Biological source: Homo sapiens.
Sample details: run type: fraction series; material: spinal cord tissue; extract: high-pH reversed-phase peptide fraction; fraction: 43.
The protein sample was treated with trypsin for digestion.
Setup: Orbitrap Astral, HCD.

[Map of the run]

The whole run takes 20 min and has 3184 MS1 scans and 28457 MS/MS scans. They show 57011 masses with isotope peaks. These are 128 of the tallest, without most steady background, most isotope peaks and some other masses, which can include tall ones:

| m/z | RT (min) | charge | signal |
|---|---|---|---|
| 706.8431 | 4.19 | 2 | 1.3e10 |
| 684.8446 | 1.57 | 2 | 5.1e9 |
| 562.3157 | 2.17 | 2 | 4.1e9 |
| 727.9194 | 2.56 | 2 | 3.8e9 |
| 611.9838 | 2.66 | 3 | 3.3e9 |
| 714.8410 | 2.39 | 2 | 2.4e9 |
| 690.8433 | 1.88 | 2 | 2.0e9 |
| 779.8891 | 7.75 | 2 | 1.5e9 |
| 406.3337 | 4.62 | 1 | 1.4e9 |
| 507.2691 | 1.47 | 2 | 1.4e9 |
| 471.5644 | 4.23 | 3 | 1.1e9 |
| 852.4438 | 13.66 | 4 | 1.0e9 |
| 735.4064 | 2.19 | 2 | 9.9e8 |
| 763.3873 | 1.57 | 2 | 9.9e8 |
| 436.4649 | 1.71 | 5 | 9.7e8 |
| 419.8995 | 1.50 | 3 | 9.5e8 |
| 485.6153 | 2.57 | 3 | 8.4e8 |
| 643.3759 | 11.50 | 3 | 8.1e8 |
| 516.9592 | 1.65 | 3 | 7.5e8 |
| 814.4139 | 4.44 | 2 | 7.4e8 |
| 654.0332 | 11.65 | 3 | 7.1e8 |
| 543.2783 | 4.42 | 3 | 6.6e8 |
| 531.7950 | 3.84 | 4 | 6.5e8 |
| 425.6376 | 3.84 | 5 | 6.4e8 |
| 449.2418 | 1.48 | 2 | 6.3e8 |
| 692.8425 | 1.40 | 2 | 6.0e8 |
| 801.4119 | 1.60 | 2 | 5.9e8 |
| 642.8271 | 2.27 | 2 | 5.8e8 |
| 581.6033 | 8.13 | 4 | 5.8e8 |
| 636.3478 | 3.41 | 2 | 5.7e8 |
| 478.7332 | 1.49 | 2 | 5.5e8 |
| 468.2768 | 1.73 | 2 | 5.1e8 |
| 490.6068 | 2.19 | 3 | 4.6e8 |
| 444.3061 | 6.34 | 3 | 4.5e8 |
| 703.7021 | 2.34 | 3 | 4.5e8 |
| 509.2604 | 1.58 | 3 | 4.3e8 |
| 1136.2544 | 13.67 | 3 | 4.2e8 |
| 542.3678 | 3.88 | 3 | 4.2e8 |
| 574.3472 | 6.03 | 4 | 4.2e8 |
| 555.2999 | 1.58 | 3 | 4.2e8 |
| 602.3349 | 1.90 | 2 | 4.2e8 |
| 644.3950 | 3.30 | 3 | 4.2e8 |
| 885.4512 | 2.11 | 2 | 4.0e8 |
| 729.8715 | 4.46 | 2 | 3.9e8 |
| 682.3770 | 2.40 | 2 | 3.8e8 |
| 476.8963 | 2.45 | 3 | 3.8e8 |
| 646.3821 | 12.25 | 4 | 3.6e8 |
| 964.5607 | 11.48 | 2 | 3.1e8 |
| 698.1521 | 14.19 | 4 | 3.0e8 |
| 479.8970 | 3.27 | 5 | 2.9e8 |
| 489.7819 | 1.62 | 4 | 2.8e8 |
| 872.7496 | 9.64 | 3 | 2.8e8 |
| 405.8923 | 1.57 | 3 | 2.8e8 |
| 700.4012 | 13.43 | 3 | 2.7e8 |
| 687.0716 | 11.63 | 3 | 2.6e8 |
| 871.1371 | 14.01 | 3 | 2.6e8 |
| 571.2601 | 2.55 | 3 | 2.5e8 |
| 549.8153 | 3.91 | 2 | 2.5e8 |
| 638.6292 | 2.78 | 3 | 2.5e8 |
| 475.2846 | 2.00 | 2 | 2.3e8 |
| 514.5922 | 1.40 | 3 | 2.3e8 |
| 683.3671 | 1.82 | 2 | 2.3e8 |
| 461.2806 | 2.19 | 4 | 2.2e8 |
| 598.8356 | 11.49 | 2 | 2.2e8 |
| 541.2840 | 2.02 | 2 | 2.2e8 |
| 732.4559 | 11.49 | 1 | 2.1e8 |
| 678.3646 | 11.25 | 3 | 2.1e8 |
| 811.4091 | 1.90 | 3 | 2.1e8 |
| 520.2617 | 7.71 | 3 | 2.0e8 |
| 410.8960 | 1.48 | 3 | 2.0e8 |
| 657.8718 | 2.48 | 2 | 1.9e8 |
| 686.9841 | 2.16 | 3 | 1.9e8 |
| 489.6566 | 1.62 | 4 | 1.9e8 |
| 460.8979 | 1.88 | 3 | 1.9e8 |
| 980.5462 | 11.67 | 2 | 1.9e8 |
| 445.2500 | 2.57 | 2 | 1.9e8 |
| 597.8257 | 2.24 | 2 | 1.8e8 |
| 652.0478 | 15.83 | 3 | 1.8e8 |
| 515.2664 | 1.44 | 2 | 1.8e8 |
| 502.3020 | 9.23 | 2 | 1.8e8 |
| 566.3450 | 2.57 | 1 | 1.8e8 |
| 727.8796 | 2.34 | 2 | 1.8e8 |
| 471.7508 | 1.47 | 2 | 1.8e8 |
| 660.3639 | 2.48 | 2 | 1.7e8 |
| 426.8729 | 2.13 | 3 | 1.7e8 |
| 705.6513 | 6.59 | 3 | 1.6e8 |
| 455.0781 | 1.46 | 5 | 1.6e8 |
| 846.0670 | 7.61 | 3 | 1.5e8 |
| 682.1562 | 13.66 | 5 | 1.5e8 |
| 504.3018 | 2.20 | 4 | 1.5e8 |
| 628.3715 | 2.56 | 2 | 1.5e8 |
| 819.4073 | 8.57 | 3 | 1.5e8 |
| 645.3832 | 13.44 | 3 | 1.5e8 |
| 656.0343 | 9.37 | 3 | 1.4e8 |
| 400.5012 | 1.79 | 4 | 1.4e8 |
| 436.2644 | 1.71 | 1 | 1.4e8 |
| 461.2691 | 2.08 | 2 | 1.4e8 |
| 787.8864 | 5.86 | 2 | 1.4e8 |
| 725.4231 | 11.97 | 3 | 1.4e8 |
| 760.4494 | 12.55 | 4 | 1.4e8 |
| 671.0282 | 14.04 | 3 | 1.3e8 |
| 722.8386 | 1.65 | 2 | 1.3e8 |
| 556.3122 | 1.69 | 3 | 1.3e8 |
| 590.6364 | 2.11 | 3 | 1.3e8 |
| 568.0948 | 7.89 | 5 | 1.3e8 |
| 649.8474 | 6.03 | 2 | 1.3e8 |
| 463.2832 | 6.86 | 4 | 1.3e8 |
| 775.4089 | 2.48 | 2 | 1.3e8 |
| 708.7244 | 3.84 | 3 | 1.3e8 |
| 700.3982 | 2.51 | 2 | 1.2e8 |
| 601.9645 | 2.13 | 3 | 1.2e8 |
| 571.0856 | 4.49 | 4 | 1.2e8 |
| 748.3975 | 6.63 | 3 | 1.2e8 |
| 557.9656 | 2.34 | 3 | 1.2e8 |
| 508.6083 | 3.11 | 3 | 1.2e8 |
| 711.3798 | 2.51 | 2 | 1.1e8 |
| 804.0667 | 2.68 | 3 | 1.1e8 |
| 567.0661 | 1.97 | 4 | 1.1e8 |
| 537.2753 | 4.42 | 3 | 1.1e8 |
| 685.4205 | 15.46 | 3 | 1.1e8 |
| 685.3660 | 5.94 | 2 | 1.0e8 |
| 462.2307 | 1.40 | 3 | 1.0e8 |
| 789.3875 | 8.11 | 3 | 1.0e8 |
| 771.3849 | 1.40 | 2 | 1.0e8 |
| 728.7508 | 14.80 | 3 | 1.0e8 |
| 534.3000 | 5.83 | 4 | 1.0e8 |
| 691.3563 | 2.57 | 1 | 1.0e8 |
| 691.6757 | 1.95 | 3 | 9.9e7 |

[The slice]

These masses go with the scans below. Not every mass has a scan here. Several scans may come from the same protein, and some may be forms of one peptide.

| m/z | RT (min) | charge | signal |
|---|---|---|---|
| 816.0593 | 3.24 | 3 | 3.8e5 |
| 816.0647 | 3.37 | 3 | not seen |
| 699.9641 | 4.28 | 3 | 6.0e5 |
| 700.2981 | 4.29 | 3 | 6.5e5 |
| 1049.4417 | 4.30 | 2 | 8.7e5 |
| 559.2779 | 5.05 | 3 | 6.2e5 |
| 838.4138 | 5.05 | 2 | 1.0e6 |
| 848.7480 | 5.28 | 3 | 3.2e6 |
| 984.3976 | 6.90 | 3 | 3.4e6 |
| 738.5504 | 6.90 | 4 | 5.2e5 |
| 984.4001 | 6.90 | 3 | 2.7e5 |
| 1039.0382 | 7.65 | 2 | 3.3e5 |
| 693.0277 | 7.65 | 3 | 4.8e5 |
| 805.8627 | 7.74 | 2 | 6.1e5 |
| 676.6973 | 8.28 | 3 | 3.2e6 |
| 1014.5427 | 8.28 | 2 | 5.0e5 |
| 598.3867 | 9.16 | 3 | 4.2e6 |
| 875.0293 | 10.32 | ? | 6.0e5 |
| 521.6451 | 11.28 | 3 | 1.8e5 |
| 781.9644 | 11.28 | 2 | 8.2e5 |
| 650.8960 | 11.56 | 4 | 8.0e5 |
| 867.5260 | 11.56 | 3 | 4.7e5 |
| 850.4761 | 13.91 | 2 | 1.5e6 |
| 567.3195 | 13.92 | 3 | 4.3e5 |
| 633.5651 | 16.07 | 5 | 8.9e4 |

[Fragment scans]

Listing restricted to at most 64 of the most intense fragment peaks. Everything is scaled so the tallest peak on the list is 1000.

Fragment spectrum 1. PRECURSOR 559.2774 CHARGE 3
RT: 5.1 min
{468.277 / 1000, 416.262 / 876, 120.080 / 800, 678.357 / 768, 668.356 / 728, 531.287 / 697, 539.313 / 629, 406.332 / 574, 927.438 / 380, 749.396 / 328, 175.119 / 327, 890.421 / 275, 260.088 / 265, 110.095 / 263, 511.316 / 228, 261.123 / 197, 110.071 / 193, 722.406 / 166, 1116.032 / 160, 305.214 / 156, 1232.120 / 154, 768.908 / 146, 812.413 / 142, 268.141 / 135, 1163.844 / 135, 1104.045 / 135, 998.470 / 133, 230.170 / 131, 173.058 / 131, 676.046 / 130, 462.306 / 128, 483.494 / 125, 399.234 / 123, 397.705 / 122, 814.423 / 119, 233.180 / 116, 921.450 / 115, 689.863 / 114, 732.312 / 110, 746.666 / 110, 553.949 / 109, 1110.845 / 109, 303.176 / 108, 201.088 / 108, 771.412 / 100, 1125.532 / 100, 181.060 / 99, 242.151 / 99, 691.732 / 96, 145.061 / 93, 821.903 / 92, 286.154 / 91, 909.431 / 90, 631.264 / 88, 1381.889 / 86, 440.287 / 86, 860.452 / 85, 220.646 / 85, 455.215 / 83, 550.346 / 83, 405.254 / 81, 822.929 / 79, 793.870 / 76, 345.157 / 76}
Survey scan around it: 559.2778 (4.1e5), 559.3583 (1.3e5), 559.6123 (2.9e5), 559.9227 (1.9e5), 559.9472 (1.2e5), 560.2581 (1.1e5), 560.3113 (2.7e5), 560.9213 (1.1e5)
Ion assignments: 175.119 = y1, 303.176 = y2, 416.262 = y3, 531.287 = y4, 678.357 = y5, 749.396 = y6, 921.450 = y8, 468.277 = b1, 539.313 = b2, 668.356 = b3, 812.413 = b5, 927.438 = b6, 998.470 = b7, 286.154 = y2-NH3, 399.234 = y3-NH3, 909.431 = b6-H2O, 440.287 = a1, 511.316 = a2, 145.061 = int(SG), 201.088 = int(AE), 242.151 = int(IQ), 260.088 = int(SGD), 120.080 = imm F, 305.214 = cleaved tag
ID: (tmtpro)-YAESGDAFDIQR [almost certain, 99%]

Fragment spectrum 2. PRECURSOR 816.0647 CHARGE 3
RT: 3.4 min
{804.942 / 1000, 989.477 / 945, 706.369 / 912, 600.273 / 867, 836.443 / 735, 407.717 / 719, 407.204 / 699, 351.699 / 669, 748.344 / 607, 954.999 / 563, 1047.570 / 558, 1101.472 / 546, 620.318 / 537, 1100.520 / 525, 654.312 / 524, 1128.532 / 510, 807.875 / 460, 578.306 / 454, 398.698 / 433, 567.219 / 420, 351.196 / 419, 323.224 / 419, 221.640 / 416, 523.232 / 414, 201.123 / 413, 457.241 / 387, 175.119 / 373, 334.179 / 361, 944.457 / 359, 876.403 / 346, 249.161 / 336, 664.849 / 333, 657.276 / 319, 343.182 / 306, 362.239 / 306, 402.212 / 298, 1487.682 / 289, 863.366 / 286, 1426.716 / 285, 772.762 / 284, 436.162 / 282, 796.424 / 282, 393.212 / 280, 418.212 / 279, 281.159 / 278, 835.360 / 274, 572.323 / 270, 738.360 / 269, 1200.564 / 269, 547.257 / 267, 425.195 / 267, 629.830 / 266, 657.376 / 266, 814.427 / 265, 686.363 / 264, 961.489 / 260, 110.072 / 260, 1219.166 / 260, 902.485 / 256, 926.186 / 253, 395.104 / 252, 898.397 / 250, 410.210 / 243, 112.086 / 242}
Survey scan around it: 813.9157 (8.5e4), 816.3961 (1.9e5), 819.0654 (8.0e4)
Ion assignments: 175.119 = y1, 748.344 = y6, 876.403 = y7, 989.477 = y8, 221.640 = b1++, 343.182 = b3++, 944.457 = b5, 664.849 = b8++, 1100.520 = y9-H2O, 334.179 = b3-H2O++, 398.698 = b4-NH3++, 657.376 = a3, 110.072 = imm H, 112.086 = imm R-NH3
ID: (tmtpro)-HENQMRDLQ(deam)LQC(cam)EANVR [more likely than not, 80%]; (tmtpro)-HENQ(deam)MRDLQLQC(cam)EANVR [less likely, 5%]; something else [less likely, 15%]

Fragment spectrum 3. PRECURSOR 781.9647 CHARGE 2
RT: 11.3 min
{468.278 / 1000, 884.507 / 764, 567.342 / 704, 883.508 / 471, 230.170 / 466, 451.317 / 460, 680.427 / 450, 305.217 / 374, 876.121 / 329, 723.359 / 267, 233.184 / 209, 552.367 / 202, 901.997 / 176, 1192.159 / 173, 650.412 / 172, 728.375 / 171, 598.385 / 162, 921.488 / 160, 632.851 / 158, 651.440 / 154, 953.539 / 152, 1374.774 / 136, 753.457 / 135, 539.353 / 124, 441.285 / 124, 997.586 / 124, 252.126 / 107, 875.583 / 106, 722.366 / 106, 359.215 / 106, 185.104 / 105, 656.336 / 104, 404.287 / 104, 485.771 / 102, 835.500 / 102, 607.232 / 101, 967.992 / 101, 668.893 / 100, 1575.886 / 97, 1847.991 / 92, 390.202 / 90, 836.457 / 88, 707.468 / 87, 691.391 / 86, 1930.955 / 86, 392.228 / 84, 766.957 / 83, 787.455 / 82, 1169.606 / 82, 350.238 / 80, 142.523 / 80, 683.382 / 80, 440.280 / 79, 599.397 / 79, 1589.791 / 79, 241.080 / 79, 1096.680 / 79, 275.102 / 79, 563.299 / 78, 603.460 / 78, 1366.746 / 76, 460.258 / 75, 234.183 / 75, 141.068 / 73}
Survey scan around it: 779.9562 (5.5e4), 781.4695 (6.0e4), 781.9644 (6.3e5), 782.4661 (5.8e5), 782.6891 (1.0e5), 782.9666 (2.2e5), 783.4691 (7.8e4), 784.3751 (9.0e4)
Ion assignments: 451.317 = y1, 598.385 = y2, 468.278 = b1, 567.342 = b2, 680.427 = b3, 440.280 = a1, 539.353 = a2
ID: (tmtpro)-YVIPGMFK(tmtpro) [highly likely, 95%]

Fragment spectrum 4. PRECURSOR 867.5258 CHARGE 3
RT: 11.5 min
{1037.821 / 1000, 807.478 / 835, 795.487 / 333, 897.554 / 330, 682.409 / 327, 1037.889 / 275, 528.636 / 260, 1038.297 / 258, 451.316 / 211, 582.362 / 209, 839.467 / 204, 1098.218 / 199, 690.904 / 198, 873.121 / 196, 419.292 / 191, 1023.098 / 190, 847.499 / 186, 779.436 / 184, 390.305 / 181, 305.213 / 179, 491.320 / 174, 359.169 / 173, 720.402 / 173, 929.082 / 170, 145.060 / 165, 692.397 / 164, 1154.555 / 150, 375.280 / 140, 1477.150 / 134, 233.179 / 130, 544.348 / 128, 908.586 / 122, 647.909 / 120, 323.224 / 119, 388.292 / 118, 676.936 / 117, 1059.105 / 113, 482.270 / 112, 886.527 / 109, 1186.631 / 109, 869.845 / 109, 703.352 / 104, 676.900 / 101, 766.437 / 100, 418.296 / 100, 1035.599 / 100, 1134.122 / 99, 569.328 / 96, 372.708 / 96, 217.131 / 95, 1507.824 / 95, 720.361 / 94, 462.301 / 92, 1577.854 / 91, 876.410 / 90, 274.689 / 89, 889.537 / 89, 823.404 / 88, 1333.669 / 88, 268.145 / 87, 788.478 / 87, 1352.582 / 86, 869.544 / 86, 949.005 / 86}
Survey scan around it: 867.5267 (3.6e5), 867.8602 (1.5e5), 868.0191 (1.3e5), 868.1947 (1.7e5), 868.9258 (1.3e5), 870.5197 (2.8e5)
Ion assignments: 451.316 = y1, 582.362 = y2, 807.478 = y4, 676.936 = y6++, 569.328 = b2, 682.409 = b3, 795.487 = b4, 908.586 = b5, 897.554 = b10++, 305.213 = cleaved tag
ID: (tmtpro)-YTIIIPENLK(tmtpro)PQMK(tmtpro) [almost certain, 99%]

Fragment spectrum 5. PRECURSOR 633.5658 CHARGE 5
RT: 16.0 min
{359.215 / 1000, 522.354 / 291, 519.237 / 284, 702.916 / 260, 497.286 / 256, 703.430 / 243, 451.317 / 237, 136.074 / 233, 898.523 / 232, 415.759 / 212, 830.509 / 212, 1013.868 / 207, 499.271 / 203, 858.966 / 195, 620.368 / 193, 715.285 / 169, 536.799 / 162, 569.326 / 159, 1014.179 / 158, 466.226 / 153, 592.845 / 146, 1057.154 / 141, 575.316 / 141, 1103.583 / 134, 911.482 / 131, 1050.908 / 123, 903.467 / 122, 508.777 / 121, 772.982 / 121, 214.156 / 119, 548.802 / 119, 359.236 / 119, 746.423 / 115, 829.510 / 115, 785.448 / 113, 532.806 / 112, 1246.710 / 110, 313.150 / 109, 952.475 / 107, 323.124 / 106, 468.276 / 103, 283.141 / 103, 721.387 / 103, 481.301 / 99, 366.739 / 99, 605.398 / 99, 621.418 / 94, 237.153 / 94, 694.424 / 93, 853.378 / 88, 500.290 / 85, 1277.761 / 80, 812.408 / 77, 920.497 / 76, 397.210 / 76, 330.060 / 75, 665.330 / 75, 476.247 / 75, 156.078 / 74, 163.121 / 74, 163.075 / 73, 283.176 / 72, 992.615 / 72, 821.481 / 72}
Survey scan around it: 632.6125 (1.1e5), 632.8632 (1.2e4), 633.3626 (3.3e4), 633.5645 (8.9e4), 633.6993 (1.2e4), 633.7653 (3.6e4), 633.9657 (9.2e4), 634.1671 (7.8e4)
Ion assignments: 451.317 = y1, 522.354 = y2, 821.481 = y7, 620.368 = b3, 830.509 = b5, 136.074 = imm Y
ID: (tmtpro)-APFPLYALQVDPSTGLLIAAGGGGAAK(tmtpro) [about even, 60%]; something else [about even, 40%]

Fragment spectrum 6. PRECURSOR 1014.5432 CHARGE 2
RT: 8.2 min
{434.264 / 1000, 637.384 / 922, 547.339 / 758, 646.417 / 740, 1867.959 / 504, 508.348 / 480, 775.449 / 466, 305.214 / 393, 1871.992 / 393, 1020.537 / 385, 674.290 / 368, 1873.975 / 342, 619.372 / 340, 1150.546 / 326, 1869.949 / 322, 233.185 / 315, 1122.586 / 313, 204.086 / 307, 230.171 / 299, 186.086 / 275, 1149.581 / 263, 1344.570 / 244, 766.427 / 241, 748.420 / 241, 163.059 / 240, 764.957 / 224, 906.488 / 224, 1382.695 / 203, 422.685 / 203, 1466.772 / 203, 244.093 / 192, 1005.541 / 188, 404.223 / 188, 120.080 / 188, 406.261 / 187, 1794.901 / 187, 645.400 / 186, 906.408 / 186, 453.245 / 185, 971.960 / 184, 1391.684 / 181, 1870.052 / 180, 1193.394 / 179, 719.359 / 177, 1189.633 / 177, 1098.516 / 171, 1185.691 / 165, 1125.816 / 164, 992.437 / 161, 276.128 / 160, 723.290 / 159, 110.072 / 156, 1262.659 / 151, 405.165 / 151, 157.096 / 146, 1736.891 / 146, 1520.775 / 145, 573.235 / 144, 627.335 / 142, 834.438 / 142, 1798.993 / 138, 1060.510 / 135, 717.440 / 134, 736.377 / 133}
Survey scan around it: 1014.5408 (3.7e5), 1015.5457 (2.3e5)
Ion assignments: 508.348 = y2, 637.384 = y3, 766.427 = y4, 1122.586 = y7, 1382.695 = y9, 434.264 = b1, 547.339 = b2, 646.417 = b3, 775.449 = b4, 906.488 = b5, 1020.537 = b6, 1149.581 = b7, 1262.659 = b8, 1391.684 = b9, 1520.775 = b10, 619.372 = y3-H2O, 748.420 = y4-H2O, 406.261 = a1, 1005.541 = p-H2O++, 244.093 = int(NE), 305.214 = cleaved tag
ID: (tmtpro)-EIVEMNEIEEGK(tmtpro) [almost certain, 99%]

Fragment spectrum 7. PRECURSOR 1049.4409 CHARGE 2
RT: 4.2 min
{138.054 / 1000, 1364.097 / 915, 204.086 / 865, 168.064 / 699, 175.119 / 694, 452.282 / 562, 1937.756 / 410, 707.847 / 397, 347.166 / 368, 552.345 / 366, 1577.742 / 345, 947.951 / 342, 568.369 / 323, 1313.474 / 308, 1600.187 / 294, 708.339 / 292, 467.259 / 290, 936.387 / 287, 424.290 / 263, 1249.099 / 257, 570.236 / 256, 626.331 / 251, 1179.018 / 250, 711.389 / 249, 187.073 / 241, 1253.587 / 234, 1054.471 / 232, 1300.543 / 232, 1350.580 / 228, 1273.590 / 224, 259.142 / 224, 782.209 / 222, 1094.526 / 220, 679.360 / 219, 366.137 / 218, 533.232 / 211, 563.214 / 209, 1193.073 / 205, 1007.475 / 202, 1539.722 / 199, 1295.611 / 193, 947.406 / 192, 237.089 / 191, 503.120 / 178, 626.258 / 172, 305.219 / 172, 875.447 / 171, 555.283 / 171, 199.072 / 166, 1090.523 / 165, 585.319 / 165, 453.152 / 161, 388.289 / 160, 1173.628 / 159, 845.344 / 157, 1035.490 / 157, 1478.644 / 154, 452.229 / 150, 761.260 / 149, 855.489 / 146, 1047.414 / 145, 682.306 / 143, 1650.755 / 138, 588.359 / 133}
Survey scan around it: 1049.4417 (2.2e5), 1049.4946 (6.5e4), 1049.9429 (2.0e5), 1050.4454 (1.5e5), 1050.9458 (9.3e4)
Ion assignments: 175.119 = y1, 347.166 = y3, 533.232 = y5, 452.282 = b1, 711.389 = b3, 1478.644 = b9, 424.290 = a1
ID: (tmtpro)-FVC(cam)YC(cam)EGEESGEGDR [highly likely, 90%]

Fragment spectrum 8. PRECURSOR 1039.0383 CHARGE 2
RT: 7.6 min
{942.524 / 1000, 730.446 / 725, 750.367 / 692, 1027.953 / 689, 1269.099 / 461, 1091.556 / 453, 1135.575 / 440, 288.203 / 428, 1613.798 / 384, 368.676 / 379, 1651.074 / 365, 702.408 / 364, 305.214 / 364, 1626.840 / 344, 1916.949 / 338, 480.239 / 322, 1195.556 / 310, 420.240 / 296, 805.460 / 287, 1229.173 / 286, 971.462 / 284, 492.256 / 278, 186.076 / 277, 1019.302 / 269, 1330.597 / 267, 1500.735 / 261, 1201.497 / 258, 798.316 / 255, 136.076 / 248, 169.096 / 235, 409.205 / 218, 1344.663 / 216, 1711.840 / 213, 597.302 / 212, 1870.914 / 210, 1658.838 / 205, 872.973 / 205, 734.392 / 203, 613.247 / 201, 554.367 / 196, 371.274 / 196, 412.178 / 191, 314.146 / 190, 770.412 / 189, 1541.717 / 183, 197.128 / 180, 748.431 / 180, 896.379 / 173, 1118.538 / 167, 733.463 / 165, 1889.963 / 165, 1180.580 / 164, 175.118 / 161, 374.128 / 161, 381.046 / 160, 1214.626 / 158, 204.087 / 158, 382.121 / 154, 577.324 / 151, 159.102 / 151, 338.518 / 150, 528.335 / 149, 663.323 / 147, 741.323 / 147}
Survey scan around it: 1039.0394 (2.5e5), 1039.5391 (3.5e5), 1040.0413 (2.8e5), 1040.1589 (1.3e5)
Ion assignments: 175.118 = y1, 288.203 = y2, 730.446 = y6, 942.524 = y8, 1214.626 = y11, 420.240 = b1, 663.323 = b3, 750.367 = b4, 1135.575 = b8, 1118.538 = b8-NH3, 1330.597 = b10-NH3, 305.214 = cleaved tag
ID: (tmtpro)-DENSINGTPDITVEIR [almost certain, 99%]

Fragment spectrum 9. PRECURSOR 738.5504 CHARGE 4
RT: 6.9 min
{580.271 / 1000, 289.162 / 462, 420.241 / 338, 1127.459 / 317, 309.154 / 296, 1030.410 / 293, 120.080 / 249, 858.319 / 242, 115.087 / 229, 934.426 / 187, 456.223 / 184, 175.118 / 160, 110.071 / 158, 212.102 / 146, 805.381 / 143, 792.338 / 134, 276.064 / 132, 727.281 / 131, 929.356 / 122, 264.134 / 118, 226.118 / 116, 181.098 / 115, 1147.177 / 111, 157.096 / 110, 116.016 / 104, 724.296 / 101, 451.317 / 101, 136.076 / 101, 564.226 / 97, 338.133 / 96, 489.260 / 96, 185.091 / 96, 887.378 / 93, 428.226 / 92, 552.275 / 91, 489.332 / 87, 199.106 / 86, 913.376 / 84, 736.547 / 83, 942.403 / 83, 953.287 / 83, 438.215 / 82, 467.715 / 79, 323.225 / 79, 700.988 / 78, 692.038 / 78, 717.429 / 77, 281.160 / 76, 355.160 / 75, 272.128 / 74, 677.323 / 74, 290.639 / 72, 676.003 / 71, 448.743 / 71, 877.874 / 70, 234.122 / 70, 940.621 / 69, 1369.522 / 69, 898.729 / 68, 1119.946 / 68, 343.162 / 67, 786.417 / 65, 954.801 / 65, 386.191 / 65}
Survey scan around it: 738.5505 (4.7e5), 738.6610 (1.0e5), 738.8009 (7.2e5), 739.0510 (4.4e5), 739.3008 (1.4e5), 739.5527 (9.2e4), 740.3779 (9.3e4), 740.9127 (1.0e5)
Ion assignments: 175.118 = y1, 289.162 = y2, 564.226 = y4, 727.281 = y5, 858.319 = y6, 929.356 = y7, 1030.410 = y8, 1127.459 = y9, 420.241 = b1, 580.271 = b2, 677.323 = b3, 805.381 = b4, 934.426 = b5, 1369.522 = b8, 552.275 = a2, 181.098 = int(PT-H2O), 199.106 = int(PT), 212.102 = int(PN), 226.118 = int(PQ), 276.064 = int(C(cam)D), 309.154 = int(PPN), 355.160 = int(PQE), 456.223 = int(PPNF), 120.080 = imm F, 136.076 = imm Y
ID: (tmtpro)-DC(cam)PQEC(cam)DC(cam)PPNFPTAMYC(cam)DNR [almost certain, 99%]

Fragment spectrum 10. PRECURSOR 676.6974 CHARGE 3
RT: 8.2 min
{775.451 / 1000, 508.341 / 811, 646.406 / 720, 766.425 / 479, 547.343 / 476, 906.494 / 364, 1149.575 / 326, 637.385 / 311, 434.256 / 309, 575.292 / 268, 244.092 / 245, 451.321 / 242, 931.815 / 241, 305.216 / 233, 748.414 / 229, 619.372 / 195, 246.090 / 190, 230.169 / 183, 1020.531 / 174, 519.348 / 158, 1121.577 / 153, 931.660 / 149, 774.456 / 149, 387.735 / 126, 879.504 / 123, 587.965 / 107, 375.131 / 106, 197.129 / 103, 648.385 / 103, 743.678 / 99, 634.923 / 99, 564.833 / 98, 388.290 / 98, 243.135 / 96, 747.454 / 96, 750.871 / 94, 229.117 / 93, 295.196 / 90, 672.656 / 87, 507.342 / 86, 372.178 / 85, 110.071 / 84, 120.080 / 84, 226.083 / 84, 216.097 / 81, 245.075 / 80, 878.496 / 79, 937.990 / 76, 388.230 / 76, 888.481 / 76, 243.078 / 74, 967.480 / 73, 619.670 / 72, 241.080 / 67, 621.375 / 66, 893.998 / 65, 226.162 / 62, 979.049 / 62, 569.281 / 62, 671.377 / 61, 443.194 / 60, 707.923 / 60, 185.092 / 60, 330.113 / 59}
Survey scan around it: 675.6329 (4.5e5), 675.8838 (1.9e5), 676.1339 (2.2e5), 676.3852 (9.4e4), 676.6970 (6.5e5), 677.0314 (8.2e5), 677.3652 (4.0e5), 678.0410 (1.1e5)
Same neutral mass as scan 6, in a different charge state and at about the same time. Recurring here: that scan's b3, b4, b5, b6, b7, y2, y3 and y4.
Ion assignments: 451.321 = y1, 226.162 = y1++, 508.341 = y2, 637.385 = y3, 766.425 = y4, 879.504 = y5, 434.256 = b1, 547.343 = b2, 646.406 = b3, 775.451 = b4, 906.494 = b5, 1020.531 = b6, 1149.575 = b7, 619.372 = y3-H2O, 748.414 = y4-H2O, 888.481 = b5-H2O, 519.348 = a2, 747.454 = a4, 878.496 = a5, 1121.577 = a7, 216.097 = int(NE-CO), 226.083 = int(NE-H2O), 229.117 = int(VE), 243.135 = int(EI), 244.092 = int(NE), 246.090 = int(MN), 372.178 = int(EIE), 375.131 = int(EMN), 305.216 = cleaved tag
ID: (tmtpro)-EIVEMNEIEEGK(tmtpro) [almost certain, 99%]

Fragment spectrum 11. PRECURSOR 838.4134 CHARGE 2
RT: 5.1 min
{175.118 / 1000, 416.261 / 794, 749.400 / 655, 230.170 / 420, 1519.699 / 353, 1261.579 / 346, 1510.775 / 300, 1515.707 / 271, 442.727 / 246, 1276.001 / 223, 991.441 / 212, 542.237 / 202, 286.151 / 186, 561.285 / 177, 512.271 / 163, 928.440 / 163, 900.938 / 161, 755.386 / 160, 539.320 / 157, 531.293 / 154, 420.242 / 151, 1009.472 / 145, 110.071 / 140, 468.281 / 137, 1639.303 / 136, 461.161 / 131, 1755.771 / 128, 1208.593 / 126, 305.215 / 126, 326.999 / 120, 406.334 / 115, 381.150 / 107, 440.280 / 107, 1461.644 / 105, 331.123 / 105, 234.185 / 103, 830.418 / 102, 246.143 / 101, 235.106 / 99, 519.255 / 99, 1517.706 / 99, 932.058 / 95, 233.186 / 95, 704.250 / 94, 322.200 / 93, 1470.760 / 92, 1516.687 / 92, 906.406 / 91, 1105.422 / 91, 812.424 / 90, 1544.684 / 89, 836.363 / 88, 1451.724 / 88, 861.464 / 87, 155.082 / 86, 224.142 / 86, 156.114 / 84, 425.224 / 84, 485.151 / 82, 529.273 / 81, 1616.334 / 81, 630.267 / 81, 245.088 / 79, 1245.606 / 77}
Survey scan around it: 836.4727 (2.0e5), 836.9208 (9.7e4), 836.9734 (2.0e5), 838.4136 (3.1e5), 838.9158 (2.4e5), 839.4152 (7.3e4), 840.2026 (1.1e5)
The same neutral mass as scan 1, in a different charge state and at about the same time. Shared peaks include that scan's b1, b2, b5, y1, y3, y4 and y6.
Ion assignments: 175.118 = y1, 416.261 = y3, 531.293 = y4, 749.400 = y6, 468.281 = b1, 539.320 = b2, 755.386 = b4, 812.424 = b5, 286.151 = y2-NH3, 991.441 = y9-NH3, 440.280 = a1, 305.215 = cleaved tag
ID: (tmtpro)-YAESGDAFDIQR [almost certain, 99%]

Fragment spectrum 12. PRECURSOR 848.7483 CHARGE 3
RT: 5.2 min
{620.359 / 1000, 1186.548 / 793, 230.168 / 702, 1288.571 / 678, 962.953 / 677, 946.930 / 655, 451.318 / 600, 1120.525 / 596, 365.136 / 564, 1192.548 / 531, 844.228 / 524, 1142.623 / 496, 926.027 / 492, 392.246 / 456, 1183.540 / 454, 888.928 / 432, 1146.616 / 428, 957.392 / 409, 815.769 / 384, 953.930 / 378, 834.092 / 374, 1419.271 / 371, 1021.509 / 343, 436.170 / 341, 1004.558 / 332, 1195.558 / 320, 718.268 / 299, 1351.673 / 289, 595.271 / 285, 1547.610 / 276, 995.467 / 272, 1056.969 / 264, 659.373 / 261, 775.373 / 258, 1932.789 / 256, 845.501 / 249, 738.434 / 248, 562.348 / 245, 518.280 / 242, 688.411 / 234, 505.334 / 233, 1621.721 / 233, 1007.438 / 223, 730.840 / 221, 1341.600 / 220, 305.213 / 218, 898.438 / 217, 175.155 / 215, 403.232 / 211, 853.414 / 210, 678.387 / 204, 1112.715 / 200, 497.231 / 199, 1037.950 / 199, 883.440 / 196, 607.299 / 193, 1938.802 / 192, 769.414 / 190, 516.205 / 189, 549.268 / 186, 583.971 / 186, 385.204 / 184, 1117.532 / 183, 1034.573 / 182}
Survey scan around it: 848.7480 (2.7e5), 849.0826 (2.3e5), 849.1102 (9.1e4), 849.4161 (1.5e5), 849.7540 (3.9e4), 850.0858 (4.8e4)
Ion assignments: 451.318 = y1, 883.440 = y5, 962.953 = y13++, 392.246 = b1, 505.334 = b2, 620.359 = b3, 888.928 = b12++
ID: (tmtpro)-SLDWENPTEREDDSDK(tmtpro) [highly likely, 90%]

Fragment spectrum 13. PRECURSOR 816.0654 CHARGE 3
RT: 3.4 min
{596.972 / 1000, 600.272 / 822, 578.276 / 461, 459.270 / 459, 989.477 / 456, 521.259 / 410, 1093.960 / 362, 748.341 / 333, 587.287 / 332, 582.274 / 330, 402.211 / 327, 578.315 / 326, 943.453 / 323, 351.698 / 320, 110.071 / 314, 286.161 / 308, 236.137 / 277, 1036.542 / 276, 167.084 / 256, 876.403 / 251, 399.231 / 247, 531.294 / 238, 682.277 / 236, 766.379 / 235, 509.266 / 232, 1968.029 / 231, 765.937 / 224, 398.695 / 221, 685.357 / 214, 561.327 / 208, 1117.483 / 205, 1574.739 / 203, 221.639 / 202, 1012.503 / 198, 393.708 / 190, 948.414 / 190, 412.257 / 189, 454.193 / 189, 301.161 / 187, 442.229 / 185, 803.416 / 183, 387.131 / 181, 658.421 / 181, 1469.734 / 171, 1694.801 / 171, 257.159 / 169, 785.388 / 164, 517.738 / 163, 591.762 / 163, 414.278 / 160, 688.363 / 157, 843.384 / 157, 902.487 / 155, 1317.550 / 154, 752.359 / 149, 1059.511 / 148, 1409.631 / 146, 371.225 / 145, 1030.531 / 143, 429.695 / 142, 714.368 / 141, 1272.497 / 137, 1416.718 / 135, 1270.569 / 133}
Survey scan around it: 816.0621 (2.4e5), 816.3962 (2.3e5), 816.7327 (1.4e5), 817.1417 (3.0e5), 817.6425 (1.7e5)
Ion assignments: 459.270 = y4, 748.341 = y6, 876.403 = y7, 989.477 = y8, 221.639 = b1++, 286.161 = b2++, 685.357 = b3, 257.159 = y2-NH3, 429.695 = y7-H2O++, 398.695 = b4-NH3++, 414.278 = a1, 110.071 = imm H
ID: (tmtpro)-HENQMRDLQ(deam)LQC(cam)EANVR [less likely, 20%]; (tmtpro)-HENQ(deam)MRDLQLQC(cam)EANVR [less likely, 15%]; something else [more likely than not, 65%]

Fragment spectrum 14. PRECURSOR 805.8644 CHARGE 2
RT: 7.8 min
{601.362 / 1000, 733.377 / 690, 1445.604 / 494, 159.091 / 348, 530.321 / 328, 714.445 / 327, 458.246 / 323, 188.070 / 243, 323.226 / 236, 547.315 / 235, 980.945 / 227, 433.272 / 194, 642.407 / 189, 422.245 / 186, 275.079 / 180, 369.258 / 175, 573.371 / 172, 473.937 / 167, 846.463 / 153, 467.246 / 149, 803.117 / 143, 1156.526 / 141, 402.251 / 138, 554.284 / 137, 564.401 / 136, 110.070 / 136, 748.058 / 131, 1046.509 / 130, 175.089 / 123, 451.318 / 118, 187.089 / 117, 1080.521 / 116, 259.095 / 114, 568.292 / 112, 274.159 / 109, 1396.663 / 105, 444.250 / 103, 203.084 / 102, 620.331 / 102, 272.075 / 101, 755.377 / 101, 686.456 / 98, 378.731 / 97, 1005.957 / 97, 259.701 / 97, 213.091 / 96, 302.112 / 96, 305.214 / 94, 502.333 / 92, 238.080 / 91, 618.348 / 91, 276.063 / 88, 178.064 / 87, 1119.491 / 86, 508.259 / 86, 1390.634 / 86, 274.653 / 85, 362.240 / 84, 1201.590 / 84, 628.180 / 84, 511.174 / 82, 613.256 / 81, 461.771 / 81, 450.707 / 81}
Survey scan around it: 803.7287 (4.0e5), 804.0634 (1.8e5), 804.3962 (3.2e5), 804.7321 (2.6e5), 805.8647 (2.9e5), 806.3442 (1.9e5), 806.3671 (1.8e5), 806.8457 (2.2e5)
Ion assignments: 362.240 = b1, 530.321 = b3, 601.362 = b4, 714.445 = b5, 302.112 = y2-NH3, 502.333 = a3, 573.371 = a4, 686.456 = a5, 159.091 = imm W, 305.214 = cleaved tag
ID: (tmtpro)-GPAAIEEC(cam)C(cam)NW [about even, 45%]; something else [about even, 55%]

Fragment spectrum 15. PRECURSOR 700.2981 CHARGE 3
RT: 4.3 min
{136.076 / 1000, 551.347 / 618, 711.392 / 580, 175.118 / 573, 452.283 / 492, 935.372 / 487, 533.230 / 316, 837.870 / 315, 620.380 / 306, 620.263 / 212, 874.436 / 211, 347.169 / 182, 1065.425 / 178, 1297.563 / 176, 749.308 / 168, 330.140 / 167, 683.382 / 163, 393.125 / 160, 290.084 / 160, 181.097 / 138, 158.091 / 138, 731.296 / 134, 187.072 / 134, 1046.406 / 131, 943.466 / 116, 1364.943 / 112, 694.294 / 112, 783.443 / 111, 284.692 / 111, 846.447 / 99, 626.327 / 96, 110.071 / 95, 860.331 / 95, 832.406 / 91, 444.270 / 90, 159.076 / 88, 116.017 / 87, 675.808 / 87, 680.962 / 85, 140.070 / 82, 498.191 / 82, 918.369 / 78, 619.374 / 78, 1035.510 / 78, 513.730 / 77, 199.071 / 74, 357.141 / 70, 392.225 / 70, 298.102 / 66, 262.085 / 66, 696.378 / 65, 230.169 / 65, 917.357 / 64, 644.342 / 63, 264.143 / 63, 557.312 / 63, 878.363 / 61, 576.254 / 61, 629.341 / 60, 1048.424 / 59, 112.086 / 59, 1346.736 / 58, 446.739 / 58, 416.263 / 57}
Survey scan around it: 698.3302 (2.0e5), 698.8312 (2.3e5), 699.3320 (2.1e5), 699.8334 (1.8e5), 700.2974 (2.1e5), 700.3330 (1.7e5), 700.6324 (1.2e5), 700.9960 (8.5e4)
Ion assignments: 175.118 = y1, 347.169 = y3, 533.230 = y5, 620.263 = y6, 749.308 = y7, 878.363 = y8, 935.372 = y9, 452.283 = b1, 551.347 = b2, 711.392 = b3, 874.436 = b4, 158.091 = y1-NH3, 330.140 = y3-NH3, 731.296 = y7-H2O, 860.331 = y8-H2O, 917.357 = y9-H2O, 1046.406 = y10-H2O, 683.382 = a3, 846.447 = a4, 694.294 = p-NH3+++, 159.076 = int(EG-CO), 187.072 = int(EG), 112.086 = imm R-NH3, 136.076 = imm Y
ID: (tmtpro)-FVC(cam)YC(cam)EGEESGEGDR isolated at M+1 [almost certain, 99%]

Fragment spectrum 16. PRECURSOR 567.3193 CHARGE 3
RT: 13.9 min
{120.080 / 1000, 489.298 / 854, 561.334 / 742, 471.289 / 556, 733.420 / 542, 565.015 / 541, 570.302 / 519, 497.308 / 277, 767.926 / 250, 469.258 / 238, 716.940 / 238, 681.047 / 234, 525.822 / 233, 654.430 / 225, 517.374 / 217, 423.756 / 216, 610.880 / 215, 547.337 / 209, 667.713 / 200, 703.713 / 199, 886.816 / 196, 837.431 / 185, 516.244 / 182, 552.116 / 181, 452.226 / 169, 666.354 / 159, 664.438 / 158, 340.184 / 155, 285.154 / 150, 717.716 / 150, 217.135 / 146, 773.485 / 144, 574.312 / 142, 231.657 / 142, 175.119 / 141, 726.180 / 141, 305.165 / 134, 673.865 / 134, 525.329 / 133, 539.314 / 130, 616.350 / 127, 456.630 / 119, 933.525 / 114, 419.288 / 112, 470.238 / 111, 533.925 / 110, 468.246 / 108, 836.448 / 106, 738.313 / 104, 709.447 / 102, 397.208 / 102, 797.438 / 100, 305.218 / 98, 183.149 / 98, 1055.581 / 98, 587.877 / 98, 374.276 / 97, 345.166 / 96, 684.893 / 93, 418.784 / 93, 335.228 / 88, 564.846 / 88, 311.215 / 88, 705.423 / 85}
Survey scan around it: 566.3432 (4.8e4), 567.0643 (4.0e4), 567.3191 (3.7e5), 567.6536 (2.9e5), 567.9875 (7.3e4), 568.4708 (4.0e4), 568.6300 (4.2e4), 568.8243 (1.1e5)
Ion assignments: 175.119 = y1, 469.258 = y3, 570.302 = y4, 797.438 = y6, 489.298 = b2, 733.420 = b4, 305.165 = y2-NH3, 452.226 = y3-NH3, 666.354 = y5-NH3, 836.448 = y7-H2O, 837.431 = y7-NH3, 471.289 = b2-H2O, 374.276 = a1, 705.423 = a4, 285.154 = int(IGN), 120.080 = imm F
ID: (tmtpro)-PSPFIGNLTFFR [almost certain, 99%]

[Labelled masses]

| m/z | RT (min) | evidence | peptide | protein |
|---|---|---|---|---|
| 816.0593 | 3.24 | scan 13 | (tmtpro)-HENQMRDLQ(deam)LQC(cam)EANVR (only a guess) | SLK, if the peptide is right |
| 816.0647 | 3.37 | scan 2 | (tmtpro)-HENQMRDLQ(deam)LQC(cam)EANVR (uncertain) | SLK |
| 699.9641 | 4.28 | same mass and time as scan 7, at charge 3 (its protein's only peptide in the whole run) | (tmtpro)-FVC(cam)YC(cam)EGEESGEGDR | PAXX (rests on one peptide) |
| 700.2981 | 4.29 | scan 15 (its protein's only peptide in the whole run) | (tmtpro)-FVC(cam)YC(cam)EGEESGEGDR isolated at M+1 | PAXX (rests on one peptide) |
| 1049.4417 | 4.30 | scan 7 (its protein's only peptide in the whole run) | (tmtpro)-FVC(cam)YC(cam)EGEESGEGDR | PAXX (rests on one peptide) |
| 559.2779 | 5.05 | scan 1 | (tmtpro)-YAESGDAFDIQR | TBXAS1 |
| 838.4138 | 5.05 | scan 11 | (tmtpro)-YAESGDAFDIQR | TBXAS1 |
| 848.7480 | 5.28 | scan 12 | (tmtpro)-SLDWENPTEREDDSDK(tmtpro) | AGL |
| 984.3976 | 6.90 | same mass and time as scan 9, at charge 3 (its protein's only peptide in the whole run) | (tmtpro)-DC(cam)PQEC(cam)DC(cam)PPNFPTAMYC(cam)DNR | FMOD (rests on one peptide) |
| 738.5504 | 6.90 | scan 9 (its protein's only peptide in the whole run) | (tmtpro)-DC(cam)PQEC(cam)DC(cam)PPNFPTAMYC(cam)DNR | FMOD (rests on one peptide) |
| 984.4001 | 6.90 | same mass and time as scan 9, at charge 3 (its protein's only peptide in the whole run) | (tmtpro)-DC(cam)PQEC(cam)DC(cam)PPNFPTAMYC(cam)DNR | FMOD (rests on one peptide) |
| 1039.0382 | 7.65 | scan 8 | (tmtpro)-DENSINGTPDITVEIR | AGL |
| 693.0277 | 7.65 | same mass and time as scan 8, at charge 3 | (tmtpro)-DENSINGTPDITVEIR | AGL |
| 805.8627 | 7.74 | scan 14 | (tmtpro)-GPAAIEEC(cam)C(cam)NW (only a guess) | AGL, if the peptide is right |
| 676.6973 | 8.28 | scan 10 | (tmtpro)-EIVEMNEIEEGK(tmtpro) | SLK |
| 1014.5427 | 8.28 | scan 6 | (tmtpro)-EIVEMNEIEEGK(tmtpro) | SLK |
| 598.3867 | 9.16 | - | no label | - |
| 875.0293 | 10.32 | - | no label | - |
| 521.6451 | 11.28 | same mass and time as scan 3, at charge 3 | (tmtpro)-YVIPGMFK(tmtpro) | ACO1 |
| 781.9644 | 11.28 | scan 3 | (tmtpro)-YVIPGMFK(tmtpro) | ACO1 |
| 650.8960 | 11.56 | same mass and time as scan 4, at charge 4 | (tmtpro)-YTIIIPENLK(tmtpro)PQMK(tmtpro) | ACO1 |
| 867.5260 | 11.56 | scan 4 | (tmtpro)-YTIIIPENLK(tmtpro)PQMK(tmtpro) | ACO1 |
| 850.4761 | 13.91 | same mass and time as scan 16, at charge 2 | (tmtpro)-PSPFIGNLTFFR | TBXAS1 |
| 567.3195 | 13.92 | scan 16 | (tmtpro)-PSPFIGNLTFFR | TBXAS1 |
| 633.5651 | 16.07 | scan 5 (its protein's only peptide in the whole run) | (tmtpro)-APFPLYALQVDPSTGLLIAAGGGGAAK(tmtpro) (uncertain) | PREB, if the peptide is right (rests on one peptide) |

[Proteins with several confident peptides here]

- Scans 1, 11 and 16: 2 peptides of Thromboxane-A synthase (TBXAS1, P24557). These scans cover residues 49-60 and 169-180 of its 533 residues.
- Scans 2, 6 and 10: 2 peptides of STE20-like serine/threonine-protein kinase (SLK, Q9H2G2). These scans cover residues 604-615 and 1127-1143 of its 1235 residues. Scan 13 may belong here too.
- Scans 3 and 4: 2 peptides of Cytoplasmic aconitate hydratase (ACO1, P21399). These scans cover residues 603-610 and 835-848 of its 889 residues.
- Scans 8 and 12: 2 peptides of Glycogen debranching enzyme (AGL, P35573). These scans cover residues 64-79 and 792-807 of its 1532 residues. Scan 14 may belong here too.